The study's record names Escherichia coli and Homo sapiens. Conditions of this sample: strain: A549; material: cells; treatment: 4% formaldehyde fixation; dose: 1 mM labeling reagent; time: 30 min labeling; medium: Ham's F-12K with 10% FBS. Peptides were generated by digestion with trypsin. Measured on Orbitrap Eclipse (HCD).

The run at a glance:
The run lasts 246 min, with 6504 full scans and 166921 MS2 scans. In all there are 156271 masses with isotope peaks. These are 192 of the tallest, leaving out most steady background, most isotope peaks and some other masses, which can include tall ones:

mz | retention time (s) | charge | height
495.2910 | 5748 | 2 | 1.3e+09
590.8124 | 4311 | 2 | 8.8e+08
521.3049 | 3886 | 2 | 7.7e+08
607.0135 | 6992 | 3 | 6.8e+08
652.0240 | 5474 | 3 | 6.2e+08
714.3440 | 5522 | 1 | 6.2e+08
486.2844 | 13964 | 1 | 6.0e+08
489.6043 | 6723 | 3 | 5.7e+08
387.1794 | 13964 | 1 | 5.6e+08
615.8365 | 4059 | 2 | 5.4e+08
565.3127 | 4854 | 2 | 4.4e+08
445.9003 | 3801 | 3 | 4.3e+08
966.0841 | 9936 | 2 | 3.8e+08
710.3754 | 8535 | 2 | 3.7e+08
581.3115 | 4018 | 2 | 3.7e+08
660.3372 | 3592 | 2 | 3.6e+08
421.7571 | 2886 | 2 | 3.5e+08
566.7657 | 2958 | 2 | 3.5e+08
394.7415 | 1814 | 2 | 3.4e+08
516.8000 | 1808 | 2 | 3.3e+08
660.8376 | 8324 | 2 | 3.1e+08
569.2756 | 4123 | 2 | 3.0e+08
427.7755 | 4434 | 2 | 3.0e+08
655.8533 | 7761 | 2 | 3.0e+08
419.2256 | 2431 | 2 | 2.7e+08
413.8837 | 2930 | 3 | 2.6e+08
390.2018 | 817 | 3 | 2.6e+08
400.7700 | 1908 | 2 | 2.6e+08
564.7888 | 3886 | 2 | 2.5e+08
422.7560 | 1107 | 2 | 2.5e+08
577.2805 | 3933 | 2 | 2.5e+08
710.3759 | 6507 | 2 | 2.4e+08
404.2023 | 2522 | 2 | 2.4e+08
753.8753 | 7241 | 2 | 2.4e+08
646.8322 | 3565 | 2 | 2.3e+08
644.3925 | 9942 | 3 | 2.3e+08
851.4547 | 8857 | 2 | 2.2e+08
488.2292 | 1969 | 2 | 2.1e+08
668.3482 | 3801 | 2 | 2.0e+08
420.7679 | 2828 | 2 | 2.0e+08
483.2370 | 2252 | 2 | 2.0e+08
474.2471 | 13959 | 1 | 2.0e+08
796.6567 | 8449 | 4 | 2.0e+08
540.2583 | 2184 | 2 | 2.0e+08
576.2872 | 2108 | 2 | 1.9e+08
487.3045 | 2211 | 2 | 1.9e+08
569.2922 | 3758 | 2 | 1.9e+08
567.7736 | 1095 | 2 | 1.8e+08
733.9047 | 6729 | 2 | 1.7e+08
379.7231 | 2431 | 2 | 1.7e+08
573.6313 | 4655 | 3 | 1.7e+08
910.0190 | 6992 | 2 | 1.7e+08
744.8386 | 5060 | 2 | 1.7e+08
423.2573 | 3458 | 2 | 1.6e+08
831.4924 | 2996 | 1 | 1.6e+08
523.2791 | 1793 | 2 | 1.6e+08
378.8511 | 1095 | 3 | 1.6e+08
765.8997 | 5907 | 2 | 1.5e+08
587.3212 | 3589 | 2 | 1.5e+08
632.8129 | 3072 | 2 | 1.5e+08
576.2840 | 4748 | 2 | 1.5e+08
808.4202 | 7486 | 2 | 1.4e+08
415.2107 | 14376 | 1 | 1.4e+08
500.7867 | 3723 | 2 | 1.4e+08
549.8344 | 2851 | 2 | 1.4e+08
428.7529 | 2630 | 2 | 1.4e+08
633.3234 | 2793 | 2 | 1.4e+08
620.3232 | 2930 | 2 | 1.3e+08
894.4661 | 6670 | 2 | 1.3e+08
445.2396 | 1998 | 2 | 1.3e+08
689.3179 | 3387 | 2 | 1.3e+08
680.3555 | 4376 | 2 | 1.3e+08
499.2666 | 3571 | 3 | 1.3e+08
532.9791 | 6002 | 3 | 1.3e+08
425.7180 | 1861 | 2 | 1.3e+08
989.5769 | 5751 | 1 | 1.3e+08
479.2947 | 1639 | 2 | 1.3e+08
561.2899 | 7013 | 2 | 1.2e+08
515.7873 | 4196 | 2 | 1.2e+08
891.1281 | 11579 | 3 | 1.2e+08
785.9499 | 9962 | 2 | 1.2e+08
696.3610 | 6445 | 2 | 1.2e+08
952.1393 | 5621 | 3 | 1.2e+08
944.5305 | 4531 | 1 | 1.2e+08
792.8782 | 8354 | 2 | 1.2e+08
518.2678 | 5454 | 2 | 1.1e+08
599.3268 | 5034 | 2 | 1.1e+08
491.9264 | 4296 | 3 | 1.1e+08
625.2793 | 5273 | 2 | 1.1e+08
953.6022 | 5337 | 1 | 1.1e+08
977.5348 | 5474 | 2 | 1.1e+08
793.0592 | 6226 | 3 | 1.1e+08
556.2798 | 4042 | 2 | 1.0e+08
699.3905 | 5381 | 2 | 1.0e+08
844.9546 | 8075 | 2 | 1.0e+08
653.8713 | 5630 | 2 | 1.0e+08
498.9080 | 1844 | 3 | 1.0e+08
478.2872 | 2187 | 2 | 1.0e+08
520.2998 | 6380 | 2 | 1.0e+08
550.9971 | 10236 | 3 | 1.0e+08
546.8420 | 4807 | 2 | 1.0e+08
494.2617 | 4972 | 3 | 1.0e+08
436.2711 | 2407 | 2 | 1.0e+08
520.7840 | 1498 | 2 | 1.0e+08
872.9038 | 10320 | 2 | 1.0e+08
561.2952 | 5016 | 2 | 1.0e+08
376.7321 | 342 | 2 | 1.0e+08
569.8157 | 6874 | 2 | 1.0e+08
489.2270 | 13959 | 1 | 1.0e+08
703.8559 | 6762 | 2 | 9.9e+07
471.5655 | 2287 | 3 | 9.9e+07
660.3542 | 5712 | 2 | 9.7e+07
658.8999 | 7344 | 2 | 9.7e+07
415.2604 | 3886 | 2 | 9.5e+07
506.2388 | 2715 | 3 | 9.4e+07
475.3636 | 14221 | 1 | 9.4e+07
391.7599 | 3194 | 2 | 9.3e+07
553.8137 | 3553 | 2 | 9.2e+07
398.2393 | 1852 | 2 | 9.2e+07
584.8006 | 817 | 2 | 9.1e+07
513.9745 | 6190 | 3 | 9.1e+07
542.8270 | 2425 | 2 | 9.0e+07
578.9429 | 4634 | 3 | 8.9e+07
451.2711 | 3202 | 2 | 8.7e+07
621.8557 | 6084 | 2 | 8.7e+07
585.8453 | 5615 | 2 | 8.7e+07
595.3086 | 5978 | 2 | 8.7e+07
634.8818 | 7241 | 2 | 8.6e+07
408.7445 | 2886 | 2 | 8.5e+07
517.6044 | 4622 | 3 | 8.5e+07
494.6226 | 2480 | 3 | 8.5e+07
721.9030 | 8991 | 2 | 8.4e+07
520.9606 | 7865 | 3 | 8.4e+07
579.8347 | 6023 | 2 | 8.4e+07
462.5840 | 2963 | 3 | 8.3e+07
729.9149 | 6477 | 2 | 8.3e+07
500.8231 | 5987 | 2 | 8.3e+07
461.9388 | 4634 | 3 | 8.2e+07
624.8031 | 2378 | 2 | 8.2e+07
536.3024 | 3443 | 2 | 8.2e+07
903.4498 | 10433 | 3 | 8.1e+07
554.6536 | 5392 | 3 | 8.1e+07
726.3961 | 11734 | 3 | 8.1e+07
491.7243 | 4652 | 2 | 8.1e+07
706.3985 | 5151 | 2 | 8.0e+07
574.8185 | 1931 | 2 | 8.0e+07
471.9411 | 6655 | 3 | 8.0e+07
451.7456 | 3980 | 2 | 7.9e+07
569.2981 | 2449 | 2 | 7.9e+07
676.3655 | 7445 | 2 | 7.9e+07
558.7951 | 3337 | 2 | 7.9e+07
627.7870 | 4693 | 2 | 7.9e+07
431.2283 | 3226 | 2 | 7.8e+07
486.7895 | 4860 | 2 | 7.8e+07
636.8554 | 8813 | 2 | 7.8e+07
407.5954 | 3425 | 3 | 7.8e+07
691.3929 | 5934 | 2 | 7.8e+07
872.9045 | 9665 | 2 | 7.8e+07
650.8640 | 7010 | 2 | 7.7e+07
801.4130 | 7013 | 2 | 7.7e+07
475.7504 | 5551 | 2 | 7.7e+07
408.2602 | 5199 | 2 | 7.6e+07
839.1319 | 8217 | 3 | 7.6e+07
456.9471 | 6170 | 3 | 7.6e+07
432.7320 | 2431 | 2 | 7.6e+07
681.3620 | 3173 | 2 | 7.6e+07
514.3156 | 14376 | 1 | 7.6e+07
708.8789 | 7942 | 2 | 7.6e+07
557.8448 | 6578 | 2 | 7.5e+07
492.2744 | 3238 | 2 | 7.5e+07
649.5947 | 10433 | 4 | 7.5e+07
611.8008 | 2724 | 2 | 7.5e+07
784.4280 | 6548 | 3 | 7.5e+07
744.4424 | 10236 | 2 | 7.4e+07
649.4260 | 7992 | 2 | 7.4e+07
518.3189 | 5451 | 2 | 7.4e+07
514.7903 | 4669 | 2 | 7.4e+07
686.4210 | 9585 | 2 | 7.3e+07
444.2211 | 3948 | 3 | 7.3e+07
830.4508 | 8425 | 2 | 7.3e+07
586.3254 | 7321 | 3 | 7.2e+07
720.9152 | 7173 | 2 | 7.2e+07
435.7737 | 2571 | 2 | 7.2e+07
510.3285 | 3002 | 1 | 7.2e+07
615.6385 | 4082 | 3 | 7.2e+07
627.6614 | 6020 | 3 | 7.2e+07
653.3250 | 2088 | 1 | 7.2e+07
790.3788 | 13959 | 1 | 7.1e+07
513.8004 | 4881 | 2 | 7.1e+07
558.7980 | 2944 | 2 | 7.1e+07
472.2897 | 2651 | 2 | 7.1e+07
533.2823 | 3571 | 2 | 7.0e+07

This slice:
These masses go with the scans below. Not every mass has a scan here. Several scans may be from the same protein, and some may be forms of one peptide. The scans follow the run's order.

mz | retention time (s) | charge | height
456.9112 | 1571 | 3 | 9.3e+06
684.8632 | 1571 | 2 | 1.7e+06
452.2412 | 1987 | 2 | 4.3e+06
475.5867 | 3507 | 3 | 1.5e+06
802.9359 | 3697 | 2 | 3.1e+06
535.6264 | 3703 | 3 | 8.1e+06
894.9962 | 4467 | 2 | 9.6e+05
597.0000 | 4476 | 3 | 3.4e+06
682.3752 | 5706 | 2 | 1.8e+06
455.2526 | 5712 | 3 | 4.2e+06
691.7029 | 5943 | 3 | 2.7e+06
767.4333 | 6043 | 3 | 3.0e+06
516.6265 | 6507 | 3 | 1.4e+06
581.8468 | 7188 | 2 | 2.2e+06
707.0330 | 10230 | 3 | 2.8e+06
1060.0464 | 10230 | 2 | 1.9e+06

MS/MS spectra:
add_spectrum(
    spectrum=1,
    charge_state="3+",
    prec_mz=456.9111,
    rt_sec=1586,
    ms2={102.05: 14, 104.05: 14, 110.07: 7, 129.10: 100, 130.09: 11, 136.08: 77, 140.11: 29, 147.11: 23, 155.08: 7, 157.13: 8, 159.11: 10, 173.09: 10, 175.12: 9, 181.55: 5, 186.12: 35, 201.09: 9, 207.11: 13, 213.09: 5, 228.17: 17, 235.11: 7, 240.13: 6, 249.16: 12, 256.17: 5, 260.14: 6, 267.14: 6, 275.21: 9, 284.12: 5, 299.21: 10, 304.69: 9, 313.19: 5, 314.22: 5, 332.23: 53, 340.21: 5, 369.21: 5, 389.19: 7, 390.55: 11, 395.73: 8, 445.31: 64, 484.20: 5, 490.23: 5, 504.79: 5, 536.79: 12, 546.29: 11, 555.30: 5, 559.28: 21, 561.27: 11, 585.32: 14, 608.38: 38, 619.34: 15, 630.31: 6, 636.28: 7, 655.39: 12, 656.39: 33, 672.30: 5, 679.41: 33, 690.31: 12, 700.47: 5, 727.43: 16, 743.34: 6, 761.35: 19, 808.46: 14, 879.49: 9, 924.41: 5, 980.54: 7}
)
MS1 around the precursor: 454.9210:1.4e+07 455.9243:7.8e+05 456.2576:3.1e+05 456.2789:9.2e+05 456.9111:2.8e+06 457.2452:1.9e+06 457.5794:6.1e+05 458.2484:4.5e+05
Best candidate: MKETAEAYLGKK
Confidence in the match: 99%
Source protein: Endoplasmic reticulum chaperone BiP (HSPA5, P11021)
Annotation: imm. E 102.05, imm. M 104.05, y1-H2O 129.10, y1-NH3 130.09, imm. Y 136.08, y1 147.11, internal TA-H2O 155.08, internal TA 173.09, internal GK 186.12, internal AE 201.09, internal AY-CO 207.11, internal AY 235.11, b2 260.14, y2 275.21, internal LGK 299.21, y5++ 304.69, y3-H2O 314.22, y3 332.23, y6++ 340.21, b3 389.19, y7-H2O++ 395.73, y4 445.31, b4 490.23, y10-H2O++ 546.29, y10++ 555.30, b5 561.27, y5 608.38, y11++ 619.34, b6-H2O 672.30, y6 679.41, b6 690.31, b7-H2O 743.34, b7 761.35, y7 808.46, y8 879.49, b8 924.41, y9 980.54

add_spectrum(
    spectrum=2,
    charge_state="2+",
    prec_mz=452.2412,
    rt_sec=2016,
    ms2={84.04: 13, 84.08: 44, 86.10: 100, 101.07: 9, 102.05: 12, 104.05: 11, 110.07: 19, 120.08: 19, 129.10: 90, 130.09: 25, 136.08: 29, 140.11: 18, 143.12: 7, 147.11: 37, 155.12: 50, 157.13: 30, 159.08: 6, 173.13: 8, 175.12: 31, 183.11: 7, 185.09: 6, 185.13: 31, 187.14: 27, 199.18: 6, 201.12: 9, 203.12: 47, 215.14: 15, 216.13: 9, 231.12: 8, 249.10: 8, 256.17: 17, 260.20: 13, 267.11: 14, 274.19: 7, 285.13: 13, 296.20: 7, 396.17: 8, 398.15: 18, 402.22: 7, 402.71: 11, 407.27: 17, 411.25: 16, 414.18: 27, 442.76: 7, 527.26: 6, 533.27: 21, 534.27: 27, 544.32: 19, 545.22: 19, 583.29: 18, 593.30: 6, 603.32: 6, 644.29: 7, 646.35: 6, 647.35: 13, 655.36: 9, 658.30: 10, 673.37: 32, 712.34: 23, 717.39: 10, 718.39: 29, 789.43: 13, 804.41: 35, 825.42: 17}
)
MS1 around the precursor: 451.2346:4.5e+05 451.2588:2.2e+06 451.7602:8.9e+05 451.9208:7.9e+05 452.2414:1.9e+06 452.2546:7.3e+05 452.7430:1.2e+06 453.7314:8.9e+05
Best candidate: VMEHFIK
Confidence in the match: 99%
Source protein: Endoplasmic reticulum chaperone BiP (HSPA5, P11021)
Annotation: imm. E-H2O 84.04, imm. K-NH3 84.08, imm. L/I 86.10, imm. E 102.05, imm. M 104.05, imm. H 110.07, imm. F 120.08, y1-H2O 129.10, y1-NH3 130.09, y1 147.11, a2 203.12, b2 231.12, y2 260.20, internal EHF-H2O 396.17, internal MEH 398.15, y6++ 402.71, y3 407.27, internal EHF 414.18, internal EHFI 527.26, y4 544.32, internal MEHF 545.22, b5 644.29, y5-H2O 655.36, y5 673.37, y6 804.41
Probably mixed in: SKVTLLEGDHVR, 3+, precursor 451.92. Ions: y1 175.12, b2 216.13, y2 274.19, y3 411.25, y5 583.29, y6 712.34, y7 825.42

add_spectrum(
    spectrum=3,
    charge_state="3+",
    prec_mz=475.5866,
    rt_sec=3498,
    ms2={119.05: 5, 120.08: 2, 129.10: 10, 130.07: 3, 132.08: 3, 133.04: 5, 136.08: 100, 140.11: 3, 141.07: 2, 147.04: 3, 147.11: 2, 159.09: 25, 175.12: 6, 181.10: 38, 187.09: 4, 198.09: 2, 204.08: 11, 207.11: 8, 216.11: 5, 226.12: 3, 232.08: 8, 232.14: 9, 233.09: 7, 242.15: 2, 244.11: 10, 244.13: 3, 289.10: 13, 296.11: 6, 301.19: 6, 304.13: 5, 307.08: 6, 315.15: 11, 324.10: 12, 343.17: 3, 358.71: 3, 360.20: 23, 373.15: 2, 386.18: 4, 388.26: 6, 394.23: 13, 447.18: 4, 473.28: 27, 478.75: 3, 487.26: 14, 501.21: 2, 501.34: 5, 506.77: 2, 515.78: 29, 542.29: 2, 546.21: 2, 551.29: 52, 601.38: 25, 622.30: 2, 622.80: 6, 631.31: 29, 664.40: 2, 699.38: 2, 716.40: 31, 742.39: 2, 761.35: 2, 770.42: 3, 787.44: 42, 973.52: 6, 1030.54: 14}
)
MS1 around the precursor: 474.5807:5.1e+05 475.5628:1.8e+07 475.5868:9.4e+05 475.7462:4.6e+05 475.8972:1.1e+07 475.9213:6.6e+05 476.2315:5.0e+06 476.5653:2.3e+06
Best candidate: MKETAEAYLGK(prop)K
Confidence in the match: 35%
Source protein: Endoplasmic reticulum chaperone BiP (HSPA5, P11021), if the peptide is right
Annotation: y1-H2O 129.10, imm. Y 136.08, y1 147.11, y3 388.26, y4 501.34, b11-NH3++ 631.31, y5 664.40, b7 761.35

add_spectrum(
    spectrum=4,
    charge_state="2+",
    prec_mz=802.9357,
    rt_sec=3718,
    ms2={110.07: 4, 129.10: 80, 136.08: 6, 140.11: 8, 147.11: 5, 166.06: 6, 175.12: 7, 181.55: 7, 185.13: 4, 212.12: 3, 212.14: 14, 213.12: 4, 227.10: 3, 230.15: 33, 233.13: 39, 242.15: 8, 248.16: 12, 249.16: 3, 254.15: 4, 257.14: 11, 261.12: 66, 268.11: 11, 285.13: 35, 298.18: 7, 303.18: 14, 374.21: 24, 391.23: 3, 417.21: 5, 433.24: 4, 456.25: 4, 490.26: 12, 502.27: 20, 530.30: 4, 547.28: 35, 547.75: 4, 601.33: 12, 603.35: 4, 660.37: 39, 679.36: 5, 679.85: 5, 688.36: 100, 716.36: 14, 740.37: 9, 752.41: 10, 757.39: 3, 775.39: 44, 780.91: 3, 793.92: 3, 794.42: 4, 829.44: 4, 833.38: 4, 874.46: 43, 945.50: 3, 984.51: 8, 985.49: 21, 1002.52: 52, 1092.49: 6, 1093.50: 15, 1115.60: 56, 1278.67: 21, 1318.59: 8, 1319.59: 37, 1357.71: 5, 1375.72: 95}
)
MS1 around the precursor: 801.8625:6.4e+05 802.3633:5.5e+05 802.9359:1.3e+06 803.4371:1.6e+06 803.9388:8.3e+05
Best candidate: TKPYIQVDIGGGQTK
Confidence in the match: 99%
Source protein: Endoplasmic reticulum chaperone BiP (HSPA5, P11021)
Annotation: y1-H2O 129.10, imm. Y 136.08, y1 147.11, b2-H2O 212.14, b2-NH3 213.12, b2 230.15, internal PY-CO 233.13, internal IQ 242.15, y2 248.16, internal PY 261.12, internal PYI 374.21, y4 433.24, internal IQVD 456.25, b4 490.26, internal PYIQ 502.27, y6 547.28, internal PYIQV 601.33, b5 603.35, y7 660.37, b13++ 679.36, y13-NH3++ 679.85, y13++ 688.36, internal PYIQVD 716.36, y14++ 752.41, y8-H2O 757.39, y8 775.39, parent-NH3++ 794.42, y9 874.46, b8 945.50, y10-H2O 984.51, y10-NH3 985.49, y10 1002.52, b10 1115.60, y12 1278.67, b13 1357.71, y13 1375.72

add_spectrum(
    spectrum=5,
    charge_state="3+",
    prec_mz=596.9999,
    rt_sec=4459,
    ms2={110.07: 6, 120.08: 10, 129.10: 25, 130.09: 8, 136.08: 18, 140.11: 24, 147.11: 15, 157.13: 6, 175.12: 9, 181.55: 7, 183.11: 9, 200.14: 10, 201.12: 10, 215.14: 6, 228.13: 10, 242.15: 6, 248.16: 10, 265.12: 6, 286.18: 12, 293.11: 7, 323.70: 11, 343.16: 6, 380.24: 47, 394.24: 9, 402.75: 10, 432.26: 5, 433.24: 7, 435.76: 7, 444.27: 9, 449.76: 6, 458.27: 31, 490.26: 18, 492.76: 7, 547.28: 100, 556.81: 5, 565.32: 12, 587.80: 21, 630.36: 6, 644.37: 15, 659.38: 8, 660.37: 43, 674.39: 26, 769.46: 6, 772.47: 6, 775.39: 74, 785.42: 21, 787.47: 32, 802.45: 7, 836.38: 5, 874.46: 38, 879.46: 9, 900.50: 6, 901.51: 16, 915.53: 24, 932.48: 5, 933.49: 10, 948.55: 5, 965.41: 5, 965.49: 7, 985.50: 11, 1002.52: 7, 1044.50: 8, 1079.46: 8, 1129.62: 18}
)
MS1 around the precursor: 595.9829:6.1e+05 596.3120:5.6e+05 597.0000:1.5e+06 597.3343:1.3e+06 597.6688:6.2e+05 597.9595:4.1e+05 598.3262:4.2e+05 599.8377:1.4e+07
Against scan 4, the neutral mass is about 184.12 Da heavier. Shared peaks include that scan's y1, y2, y4, y6, y7, y8, y9 and y10. Moved by the same mass: scan 4's b4 to 674.39 (b5 here), b5 to 787.47 (b6 here), b8 to 1129.62 (b9 here).
Best candidate: K(prop)TKPYIQVDIGGGQTK
Confidence in the match: 85%
Competing matches: KTK(prop)PYIQVDIGGGQTK, probability 5%
The fragments leave the site open.
Source protein: Endoplasmic reticulum chaperone BiP (HSPA5, P11021)
Annotation, assuming the first: y1-H2O 129.10, y1-NH3 130.09, imm. Y 136.08, y1 147.11, a1 157.13, internal QV-CO 200.14, internal QV 228.13, internal IQ 242.15, y2 248.16, b2 286.18, internal QVD 343.16, b6++ 394.24, y4 433.24, b7-NH3++ 449.76, b7++ 458.27, y5 490.26, y10-H2O++ 492.76, y6 547.28, b9-NH3++ 556.81, b9++ 565.32, y7 660.37, b5 674.39, b6-H2O 769.46, y8 775.39, b6 787.47, y9 874.46, b7 915.53, y10-NH3 985.50, y10 1002.52, b9 1129.62

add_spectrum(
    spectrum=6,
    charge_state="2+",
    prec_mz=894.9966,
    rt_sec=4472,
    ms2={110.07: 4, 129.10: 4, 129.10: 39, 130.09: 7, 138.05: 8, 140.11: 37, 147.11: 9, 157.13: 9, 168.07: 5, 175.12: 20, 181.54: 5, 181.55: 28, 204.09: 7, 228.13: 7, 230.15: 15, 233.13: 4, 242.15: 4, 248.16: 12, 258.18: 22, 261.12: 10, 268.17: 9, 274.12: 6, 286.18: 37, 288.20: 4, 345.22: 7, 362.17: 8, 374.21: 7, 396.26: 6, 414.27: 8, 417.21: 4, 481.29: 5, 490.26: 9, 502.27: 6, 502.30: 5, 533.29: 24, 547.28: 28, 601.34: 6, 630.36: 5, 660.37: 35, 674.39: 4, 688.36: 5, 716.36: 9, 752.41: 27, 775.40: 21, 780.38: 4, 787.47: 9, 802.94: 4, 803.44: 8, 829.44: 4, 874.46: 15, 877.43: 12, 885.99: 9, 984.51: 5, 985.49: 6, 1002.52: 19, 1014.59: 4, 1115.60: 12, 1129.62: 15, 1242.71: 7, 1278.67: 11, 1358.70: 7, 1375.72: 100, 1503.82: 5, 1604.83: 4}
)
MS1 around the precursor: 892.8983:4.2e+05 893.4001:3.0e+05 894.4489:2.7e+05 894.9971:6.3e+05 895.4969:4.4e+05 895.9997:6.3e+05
Same neutral mass as scan 5, at another charge and at about the same time. Recurring here: that scan's y1, y2, y5, y6, y7, y8, y9 and y10.
Best candidate: K(prop)TKPYIQVDIGGGQTK
Confidence in the match: 90%
Source protein: Endoplasmic reticulum chaperone BiP (HSPA5, P11021)
Annotation: y1-H2O 129.10, y1-NH3 130.09, y1 147.11, a1 157.13, internal QV 228.13, y2-H2O 230.15, internal PY-CO 233.13, internal IQ 242.15, y2 248.16, a2 258.18, internal PY 261.12, b2-H2O 268.17, b2 286.18, internal PYI 374.21, b3-H2O 396.26, b3 414.27, y5 490.26, internal PYIQ 502.27, internal KPYI 502.30, y6 547.28, internal PYIQV 601.34, y7 660.37, b5 674.39, y13++ 688.36, internal PYIQVD 716.36, y14++ 752.41, y8 775.40, b6 787.47, y15++ 802.94, y9 874.46, parent-H2O++ 885.99, y10-H2O 984.51, y10-NH3 985.49, y10 1002.52, b8 1014.59, y11 1115.60, b9 1129.62, b10 1242.71, y12 1278.67, y13-NH3 1358.70, y13 1375.72, y14 1503.82

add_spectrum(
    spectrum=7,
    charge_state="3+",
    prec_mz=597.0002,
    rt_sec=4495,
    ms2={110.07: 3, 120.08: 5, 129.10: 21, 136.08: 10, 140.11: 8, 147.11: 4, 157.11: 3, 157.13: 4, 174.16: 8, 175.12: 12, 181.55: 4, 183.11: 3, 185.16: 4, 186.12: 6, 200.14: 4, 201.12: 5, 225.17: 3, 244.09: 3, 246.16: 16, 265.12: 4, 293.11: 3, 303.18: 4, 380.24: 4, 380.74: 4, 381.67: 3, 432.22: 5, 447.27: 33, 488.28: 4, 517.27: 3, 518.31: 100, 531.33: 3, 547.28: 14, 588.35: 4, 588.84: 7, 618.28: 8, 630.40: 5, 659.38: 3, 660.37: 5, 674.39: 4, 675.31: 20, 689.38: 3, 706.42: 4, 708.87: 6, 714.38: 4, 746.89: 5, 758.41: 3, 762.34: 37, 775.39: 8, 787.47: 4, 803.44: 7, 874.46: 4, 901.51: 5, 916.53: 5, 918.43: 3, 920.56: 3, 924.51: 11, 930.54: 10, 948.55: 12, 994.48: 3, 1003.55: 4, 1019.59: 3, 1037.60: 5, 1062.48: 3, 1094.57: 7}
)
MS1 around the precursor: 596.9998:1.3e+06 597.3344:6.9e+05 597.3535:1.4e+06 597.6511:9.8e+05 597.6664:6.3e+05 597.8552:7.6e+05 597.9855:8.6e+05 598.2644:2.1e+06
Best candidate: K(prop)TKPYIQVDIGGGQTK
Confidence in the match: 35%
Source protein: Endoplasmic reticulum chaperone BiP (HSPA5, P11021), if the peptide is right
Annotation: y1-H2O 129.10, imm. Y 136.08, y1 147.11, a1 157.13, y6 547.28, y7 660.37, b5 674.39, y8 775.39, b6 787.47, y9 874.46

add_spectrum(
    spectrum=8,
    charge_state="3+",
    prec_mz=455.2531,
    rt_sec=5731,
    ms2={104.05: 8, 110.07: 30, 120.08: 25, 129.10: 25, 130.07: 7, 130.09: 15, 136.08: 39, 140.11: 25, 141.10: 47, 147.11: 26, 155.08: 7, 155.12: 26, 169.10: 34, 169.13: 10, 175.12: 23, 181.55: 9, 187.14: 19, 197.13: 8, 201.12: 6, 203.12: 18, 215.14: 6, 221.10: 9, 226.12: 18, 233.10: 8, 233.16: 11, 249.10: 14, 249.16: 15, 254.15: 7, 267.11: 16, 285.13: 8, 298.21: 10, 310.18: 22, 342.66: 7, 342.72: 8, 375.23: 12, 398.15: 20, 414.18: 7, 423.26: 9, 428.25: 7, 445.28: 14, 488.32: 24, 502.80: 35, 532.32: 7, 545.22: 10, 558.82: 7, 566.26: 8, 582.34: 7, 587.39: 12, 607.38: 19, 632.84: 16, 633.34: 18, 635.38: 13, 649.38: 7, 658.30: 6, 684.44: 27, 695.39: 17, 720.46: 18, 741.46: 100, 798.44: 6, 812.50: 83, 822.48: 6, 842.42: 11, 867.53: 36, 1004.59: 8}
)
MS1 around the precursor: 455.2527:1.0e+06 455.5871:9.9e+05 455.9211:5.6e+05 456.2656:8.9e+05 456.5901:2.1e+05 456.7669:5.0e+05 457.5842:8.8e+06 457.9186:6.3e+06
Against scan 2, the neutral mass is about 460.27 Da heavier. Shared peaks include that scan's y1. Shifted by that mass, divided by the ion's charge: that scan's y2 to 720.46 (y5 here), y3 to 867.53 (y6 here), y4 to 1004.59 (y7 here), y6++ to 632.84 (y9++ here).
Best candidate: VMEHFIK(prop)LYK
Confidence in the match: 90%
Source protein: Endoplasmic reticulum chaperone BiP (HSPA5, P11021)
Annotation: imm. M 104.05, imm. H 110.07, imm. F 120.08, y1-H2O 129.10, y1-NH3 130.09, imm. Y 136.08, y1 147.11, a2 203.12, y2 310.18, internal MEH 398.15, internal EHF 414.18, y3 423.26, internal FIK(prop) 445.28, y7++ 502.80, internal MEHF 545.22, internal HFIK(prop) 582.34, y4 607.38, y9++ 632.84, y9++ isotope 633.34, y5 720.46, y6 867.53, y7 1004.59

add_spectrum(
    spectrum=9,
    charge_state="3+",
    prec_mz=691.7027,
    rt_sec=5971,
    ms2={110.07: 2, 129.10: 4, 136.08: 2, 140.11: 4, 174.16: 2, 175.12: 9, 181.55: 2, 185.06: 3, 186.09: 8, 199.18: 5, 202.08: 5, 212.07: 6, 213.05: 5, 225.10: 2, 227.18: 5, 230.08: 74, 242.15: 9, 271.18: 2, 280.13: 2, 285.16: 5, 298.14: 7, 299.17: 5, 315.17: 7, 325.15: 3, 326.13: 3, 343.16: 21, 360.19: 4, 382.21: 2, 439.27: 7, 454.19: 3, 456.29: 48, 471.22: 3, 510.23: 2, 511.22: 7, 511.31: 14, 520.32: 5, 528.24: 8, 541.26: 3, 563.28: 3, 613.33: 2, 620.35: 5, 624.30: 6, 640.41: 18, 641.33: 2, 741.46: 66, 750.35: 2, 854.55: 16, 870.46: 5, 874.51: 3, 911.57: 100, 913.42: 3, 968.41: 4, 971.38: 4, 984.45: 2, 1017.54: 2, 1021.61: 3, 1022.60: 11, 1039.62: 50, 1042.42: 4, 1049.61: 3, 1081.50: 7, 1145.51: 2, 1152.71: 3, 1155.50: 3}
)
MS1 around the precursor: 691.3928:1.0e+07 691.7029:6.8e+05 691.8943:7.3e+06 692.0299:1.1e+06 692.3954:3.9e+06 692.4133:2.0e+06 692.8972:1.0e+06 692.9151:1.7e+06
Best candidate: K(prop)VTHAVVTVPAYFNDAQR at M+1
Confidence in the match: 40%
Source protein: Endoplasmic reticulum chaperone BiP (HSPA5, P11021), if the peptide is right
Annotation: imm. H 110.07, imm. Y 136.08, y1 175.12, y9++ 541.26, y6 750.35, b8-H2O 874.51, y7 913.42, y8 984.45, y9 1081.50

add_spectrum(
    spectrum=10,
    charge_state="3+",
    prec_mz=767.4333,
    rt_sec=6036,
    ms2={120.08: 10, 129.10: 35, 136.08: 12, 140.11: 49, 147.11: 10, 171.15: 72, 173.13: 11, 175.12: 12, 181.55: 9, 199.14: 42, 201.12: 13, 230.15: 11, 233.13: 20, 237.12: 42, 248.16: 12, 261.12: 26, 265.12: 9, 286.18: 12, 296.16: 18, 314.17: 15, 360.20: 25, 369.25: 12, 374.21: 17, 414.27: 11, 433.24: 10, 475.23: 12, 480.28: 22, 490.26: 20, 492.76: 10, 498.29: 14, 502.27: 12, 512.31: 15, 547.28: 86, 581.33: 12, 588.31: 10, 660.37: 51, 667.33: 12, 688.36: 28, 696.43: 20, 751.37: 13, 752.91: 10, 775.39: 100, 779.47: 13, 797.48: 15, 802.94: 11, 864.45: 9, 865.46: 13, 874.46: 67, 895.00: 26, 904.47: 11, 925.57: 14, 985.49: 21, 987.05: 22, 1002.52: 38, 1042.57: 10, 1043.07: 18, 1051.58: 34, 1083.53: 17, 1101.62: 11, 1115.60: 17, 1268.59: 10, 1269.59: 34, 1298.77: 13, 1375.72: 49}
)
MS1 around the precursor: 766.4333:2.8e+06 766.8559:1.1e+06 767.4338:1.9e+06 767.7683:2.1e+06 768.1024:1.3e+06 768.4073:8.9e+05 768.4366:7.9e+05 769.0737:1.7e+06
Relative to scan 6, this peptide measures about 511.30 Da heavier. Recurring here: that scan's y7, y8, y9, y10, y11, y13, y13++ and y15++. Shifted by that mass: scan 6's b2 to 797.48 (b6 here), b3 to 925.57 (b7 here), b6 to 1298.77 (b10 here).
Best candidate: VVEK(prop)K(prop)TKPYIQVDIGGGQTK
Confidence in the match: 90%
Source protein: Endoplasmic reticulum chaperone BiP (HSPA5, P11021)
Annotation: y1-H2O 129.10, imm. Y 136.08, y1 147.11, a2 171.15, b2 199.14, y2-H2O 230.15, internal PY-CO 233.13, y5-NH3++ 237.12, y2 248.16, internal PY 261.12, internal K(prop)T 286.18, internal EK(prop)-H2O 296.16, internal EK(prop) 314.17, internal K(prop)K(prop) 369.25, internal PYI 374.21, internal K(prop)TK 414.27, y4 433.24, internal EK(prop)K(prop)-H2O 480.28, y5 490.26, y10-H2O++ 492.76, internal EK(prop)K(prop) 498.29, internal PYIQ 502.27, b4 512.31, y6 547.28, y7 660.37, y13++ 688.36, b5 696.43, y8 775.39, b6-H2O 779.47, b6 797.48, y15++ 802.94, y9 874.46, y16++ 895.00, b7 925.57, y10-NH3 985.49, y17++ 987.05, y10 1002.52, y18-H2O++ 1042.57, y18-NH3++ 1043.07, y18++ 1051.58, y11 1115.60, b10 1298.77, y13 1375.72

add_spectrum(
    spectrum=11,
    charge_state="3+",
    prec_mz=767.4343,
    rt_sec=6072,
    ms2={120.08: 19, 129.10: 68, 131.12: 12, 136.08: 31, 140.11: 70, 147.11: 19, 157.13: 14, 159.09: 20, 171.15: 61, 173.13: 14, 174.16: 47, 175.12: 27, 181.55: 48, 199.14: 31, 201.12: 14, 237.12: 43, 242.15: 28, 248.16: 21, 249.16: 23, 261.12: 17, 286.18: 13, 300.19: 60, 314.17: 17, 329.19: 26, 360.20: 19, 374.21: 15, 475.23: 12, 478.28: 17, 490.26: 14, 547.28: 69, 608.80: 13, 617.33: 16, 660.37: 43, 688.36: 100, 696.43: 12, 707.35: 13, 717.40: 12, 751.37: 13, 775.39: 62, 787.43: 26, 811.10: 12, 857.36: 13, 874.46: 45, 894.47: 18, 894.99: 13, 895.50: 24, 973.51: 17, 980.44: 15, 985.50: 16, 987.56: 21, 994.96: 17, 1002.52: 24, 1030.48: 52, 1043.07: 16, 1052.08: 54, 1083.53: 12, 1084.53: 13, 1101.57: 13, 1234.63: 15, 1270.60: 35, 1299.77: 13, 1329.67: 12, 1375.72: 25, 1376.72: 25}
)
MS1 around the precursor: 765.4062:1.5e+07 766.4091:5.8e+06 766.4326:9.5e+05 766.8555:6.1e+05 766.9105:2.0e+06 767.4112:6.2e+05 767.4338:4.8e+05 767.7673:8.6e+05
Same precursor as scan 10. The peaks in common include scan 10's y6, y7, y8, y9, y10, y13, y13++ and y16++.
Best candidate: VVEK(prop)K(prop)TKPYIQVDIGGGQTK
Confidence in the match: 80%
Competing matches: VVEK(prop)KTK(prop)PYIQVDIGGGQTK, probability 5%
The fragments leave the site open.
Source protein: Endoplasmic reticulum chaperone BiP (HSPA5, P11021)
Annotation, assuming the first: y1-H2O 129.10, imm. Y 136.08, y1 147.11, a2 171.15, b2 199.14, y5-NH3++ 237.12, internal IQ 242.15, y2 248.16, internal PY 261.12, internal K(prop)T 286.18, a3 300.19, internal EK(prop) 314.17, internal PYI 374.21, y5 490.26, y6 547.28, y7 660.37, y13++ 688.36, b5 696.43, y8 775.39, y9 874.46, y16++ 894.99, y16++ isotope 895.50, y10-NH3 985.50, y10 1002.52, y18-NH3++ 1043.07, y13 1375.72, y13 isotope 1376.72

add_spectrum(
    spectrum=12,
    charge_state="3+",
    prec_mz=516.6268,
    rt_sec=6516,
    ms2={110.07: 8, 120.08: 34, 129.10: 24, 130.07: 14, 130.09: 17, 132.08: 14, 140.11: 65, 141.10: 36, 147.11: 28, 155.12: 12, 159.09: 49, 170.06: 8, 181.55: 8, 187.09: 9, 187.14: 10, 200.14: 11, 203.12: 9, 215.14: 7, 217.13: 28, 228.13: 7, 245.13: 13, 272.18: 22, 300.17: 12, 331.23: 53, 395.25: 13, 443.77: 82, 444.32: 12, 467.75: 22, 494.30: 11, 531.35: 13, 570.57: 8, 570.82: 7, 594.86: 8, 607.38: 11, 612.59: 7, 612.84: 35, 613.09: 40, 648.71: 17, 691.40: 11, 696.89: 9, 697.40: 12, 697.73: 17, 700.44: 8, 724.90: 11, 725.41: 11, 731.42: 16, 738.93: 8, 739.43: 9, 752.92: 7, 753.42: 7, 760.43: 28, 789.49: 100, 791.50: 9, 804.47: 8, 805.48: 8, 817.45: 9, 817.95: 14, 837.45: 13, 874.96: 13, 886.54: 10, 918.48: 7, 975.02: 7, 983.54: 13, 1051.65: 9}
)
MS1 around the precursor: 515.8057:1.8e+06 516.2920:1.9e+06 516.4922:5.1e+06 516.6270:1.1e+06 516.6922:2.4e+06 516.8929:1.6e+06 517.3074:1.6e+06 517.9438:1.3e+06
Relative to scan 8, this peptide measures about 184.12 Da heavier. The peaks in common include scan 8's y1. Shifted by that mass, divided by the ion's charge: scan 8's y2 to 494.30 (y3 here), y3 to 607.38 (y4 here), y4 to 791.50 (y5 here), y6 to 1051.65 (y7 here), y7++ to 594.86 (y8++ here).
Best candidate: VMEHFIK(prop)LYK(prop)K
Confidence in the match: 90%
Source protein: Endoplasmic reticulum chaperone BiP (HSPA5, P11021)
Annotation: imm. H 110.07, imm. F 120.08, y1-H2O 129.10, y1-NH3 130.09, y1 147.11, a2 203.12, y2 331.23, y3 494.30, y8++ 594.86, y4 607.38, y10++ 724.90, y10++ isotope 725.41, y5 791.50, y7 1051.65

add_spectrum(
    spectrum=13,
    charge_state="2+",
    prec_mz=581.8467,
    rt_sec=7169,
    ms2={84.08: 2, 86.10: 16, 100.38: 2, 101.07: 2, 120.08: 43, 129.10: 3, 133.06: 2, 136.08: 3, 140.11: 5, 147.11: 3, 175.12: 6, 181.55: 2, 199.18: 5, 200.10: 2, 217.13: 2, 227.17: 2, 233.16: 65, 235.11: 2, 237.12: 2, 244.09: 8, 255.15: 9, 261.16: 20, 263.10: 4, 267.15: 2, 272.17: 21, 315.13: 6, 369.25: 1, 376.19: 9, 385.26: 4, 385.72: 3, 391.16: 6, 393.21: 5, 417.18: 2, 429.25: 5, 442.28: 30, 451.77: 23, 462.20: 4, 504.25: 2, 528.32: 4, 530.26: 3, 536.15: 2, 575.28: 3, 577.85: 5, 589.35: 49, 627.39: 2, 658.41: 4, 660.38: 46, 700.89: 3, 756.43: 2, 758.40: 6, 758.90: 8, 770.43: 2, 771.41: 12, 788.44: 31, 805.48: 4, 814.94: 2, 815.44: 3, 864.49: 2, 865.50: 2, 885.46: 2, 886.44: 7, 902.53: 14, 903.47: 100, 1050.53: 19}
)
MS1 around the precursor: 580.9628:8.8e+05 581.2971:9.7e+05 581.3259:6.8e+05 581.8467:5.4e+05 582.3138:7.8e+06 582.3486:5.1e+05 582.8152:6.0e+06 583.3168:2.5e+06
Best candidate: FLPFK(prop)VVEK
Confidence in the match: 35%
Source protein: Endoplasmic reticulum chaperone BiP (HSPA5, P11021), if the peptide is right
Annotation: imm. K-NH3 84.08, imm. L/I 86.10, imm. F 120.08, y1-H2O 129.10, y1 147.11, a2 233.16, b2 261.16, internal PFK(prop) 429.25, y7++ 451.77, internal PFK(prop)V 528.32, internal PFK(prop)VV 627.39, y5 658.41, internal PFK(prop)VVE 756.43, y6 805.48, y7 902.53

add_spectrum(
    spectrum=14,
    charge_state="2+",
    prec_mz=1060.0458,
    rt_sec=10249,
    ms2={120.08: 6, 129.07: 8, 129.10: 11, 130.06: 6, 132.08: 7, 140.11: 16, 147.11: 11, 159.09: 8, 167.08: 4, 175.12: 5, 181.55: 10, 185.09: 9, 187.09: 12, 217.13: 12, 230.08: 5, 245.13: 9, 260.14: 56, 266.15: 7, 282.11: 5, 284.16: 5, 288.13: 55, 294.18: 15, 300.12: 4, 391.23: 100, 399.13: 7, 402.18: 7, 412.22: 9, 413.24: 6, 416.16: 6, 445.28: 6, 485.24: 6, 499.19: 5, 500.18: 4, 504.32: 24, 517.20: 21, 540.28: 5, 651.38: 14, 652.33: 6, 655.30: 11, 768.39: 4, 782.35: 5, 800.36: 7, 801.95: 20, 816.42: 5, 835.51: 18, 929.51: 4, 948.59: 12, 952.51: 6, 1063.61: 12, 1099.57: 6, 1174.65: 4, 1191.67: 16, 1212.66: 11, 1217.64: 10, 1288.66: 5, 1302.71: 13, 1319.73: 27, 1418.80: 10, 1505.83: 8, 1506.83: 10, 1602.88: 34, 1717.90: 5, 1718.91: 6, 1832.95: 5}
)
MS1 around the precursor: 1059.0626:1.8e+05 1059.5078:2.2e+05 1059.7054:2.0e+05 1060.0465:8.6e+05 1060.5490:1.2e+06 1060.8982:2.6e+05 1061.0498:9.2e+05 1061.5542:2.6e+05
Best candidate: TWNDPSVQQDIK(prop)FLPFK
Confidence in the match: 90%
Source protein: Endoplasmic reticulum chaperone BiP (HSPA5, P11021)
Annotation: imm. F 120.08, y1-H2O 129.10, y1 147.11, imm. W 159.09, internal PS-H2O 167.08, internal PS 185.09, internal PF-CO 217.13, internal ND 230.08, internal PF 245.13, a2 260.14, internal PSV-H2O 266.15, internal DPS-H2O 282.11, internal PSV 284.16, b2 288.13, y2 294.18, internal DPS 300.12, y3 391.23, b3 402.18, internal PSVQ 412.22, internal DIK(prop) 413.24, internal WND 416.16, internal IK(prop)F 445.28, internal QQDI 485.24, b4-H2O 499.19, b4-NH3 500.18, y4 504.32, b4 517.20, internal PSVQQ 540.28, y5 651.38, internal PSVQQD 655.30, b7-H2O 782.35, b7 800.36, y13++ 801.95, y6 835.51, y7 948.59, y8 1063.61, y9-NH3 1174.65, y9 1191.67, y10-NH3 1302.71, y10 1319.73, y11 1418.80, y12 1505.83, y12 isotope 1506.83, y13 1602.88, y14 1717.90, y14 isotope 1718.91

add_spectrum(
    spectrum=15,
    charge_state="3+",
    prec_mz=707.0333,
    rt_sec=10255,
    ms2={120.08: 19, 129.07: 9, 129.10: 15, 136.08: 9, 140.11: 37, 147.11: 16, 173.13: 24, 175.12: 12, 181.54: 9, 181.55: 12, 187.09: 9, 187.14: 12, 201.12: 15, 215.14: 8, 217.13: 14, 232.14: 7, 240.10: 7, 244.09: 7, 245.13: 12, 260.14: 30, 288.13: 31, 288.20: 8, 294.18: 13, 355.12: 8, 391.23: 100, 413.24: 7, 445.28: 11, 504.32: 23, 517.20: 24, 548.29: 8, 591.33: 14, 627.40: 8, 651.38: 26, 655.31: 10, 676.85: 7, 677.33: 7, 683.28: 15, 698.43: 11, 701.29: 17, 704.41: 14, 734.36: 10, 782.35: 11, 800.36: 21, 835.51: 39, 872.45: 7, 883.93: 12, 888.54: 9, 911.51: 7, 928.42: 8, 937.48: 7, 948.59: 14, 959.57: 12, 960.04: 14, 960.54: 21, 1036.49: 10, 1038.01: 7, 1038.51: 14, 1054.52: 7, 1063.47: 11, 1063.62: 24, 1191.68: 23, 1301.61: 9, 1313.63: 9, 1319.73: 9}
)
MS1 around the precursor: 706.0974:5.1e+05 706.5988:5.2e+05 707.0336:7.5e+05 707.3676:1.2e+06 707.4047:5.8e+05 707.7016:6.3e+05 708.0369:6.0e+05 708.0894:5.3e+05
Same neutral mass as scan 14, at another charge and at about the same time. Shared peaks include that scan's y3, y4, y5, y6, y7, y8, y9 and y10.
Best candidate: TWNDPSVQQDIK(prop)FLPFK
Confidence in the match: 90%
Source protein: Endoplasmic reticulum chaperone BiP (HSPA5, P11021)
Annotation: imm. F 120.08, y1-H2O 129.10, y1 147.11, internal PF-CO 217.13, internal QD 244.09, internal PF 245.13, a2 260.14, b2 288.13, y2 294.18, y3 391.23, internal DIK(prop) 413.24, internal IK(prop)F 445.28, y4 504.32, b4 517.20, y5 651.38, internal PSVQQD 655.31, b6-H2O 683.28, b6 701.29, b7-H2O 782.35, b7 800.36, y6 835.51, b8 928.42, y7 948.59, y8 1063.62, y9 1191.68, y10 1319.73

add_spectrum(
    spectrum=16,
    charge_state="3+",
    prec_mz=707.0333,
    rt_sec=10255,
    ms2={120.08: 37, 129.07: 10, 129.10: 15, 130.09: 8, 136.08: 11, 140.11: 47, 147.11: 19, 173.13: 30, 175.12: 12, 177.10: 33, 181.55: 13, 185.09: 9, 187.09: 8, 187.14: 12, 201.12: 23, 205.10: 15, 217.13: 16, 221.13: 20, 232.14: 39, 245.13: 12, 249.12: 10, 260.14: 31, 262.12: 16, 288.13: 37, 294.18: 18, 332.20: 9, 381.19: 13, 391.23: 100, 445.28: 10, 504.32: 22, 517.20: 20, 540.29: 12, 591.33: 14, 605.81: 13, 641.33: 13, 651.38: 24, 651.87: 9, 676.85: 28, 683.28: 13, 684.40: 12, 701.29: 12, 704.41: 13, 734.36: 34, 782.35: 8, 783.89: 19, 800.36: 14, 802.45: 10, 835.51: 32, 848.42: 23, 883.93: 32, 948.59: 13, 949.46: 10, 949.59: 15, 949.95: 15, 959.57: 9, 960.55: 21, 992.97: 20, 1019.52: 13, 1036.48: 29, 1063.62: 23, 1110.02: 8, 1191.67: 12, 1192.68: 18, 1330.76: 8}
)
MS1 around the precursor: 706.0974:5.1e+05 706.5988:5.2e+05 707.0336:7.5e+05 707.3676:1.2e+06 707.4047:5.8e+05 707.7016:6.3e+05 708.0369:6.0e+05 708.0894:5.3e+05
The same precursor as scan 15 and at about the same time. Shared peaks include that scan's y2, y3, y4, y5, y6, y7, y8 and y9.
Best candidate: TWNDPSVQQDIK(prop)FLPFK
Confidence in the match: 90%
Source protein: Endoplasmic reticulum chaperone BiP (HSPA5, P11021)
Annotation: imm. F 120.08, y1-H2O 129.10, y1-NH3 130.09, y1 147.11, a2 260.14, b2 288.13, y2 294.18, y3 391.23, internal IK(prop)F 445.28, y4 504.32, b4 517.20, y5 651.38, b6-H2O 683.28, b6 701.29, b7-H2O 782.35, b7 800.36, y6 835.51, y7 948.59, y7 isotope 949.59, y8 1063.62, y9 1191.67

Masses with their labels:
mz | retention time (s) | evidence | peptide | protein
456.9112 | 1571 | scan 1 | MKETAEAYLGKK | HSPA5
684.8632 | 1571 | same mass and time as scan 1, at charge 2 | MKETAEAYLGKK | HSPA5
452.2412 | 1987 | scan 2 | VMEHFIK | HSPA5
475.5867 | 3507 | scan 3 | MKETAEAYLGK(prop)K (only a guess) | HSPA5, if the peptide is right
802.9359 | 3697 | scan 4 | TKPYIQVDIGGGQTK | HSPA5
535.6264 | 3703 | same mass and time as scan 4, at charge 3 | TKPYIQVDIGGGQTK | HSPA5
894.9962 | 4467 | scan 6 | K(prop)TKPYIQVDIGGGQTK | HSPA5
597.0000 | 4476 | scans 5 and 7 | K(prop)TKPYIQVDIGGGQTK (site uncertain) | HSPA5
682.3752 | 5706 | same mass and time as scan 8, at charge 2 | VMEHFIK(prop)LYK | HSPA5
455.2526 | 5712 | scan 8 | VMEHFIK(prop)LYK | HSPA5
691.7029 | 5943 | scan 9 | K(prop)VTHAVVTVPAYFNDAQR at M+1 (only a guess) | HSPA5, if the peptide is right
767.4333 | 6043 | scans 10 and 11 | VVEK(prop)K(prop)TKPYIQVDIGGGQTK | HSPA5
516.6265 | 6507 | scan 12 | VMEHFIK(prop)LYK(prop)K | HSPA5
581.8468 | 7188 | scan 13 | FLPFK(prop)VVEK (only a guess) | HSPA5, if the peptide is right
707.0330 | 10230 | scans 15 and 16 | TWNDPSVQQDIK(prop)FLPFK | HSPA5
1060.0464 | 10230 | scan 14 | TWNDPSVQQDIK(prop)FLPFK | HSPA5

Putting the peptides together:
- Scans 1, 2, 4, 5, 6, 8, 10, 11, 12, 14, 15 and 16: 8 peptides of Endoplasmic reticulum chaperone BiP (HSPA5, P11021). These scans cover residues 102-138, 153-164 and 262-272 of its 654 residues. Scans 3, 7, 9 and 13 may belong here too.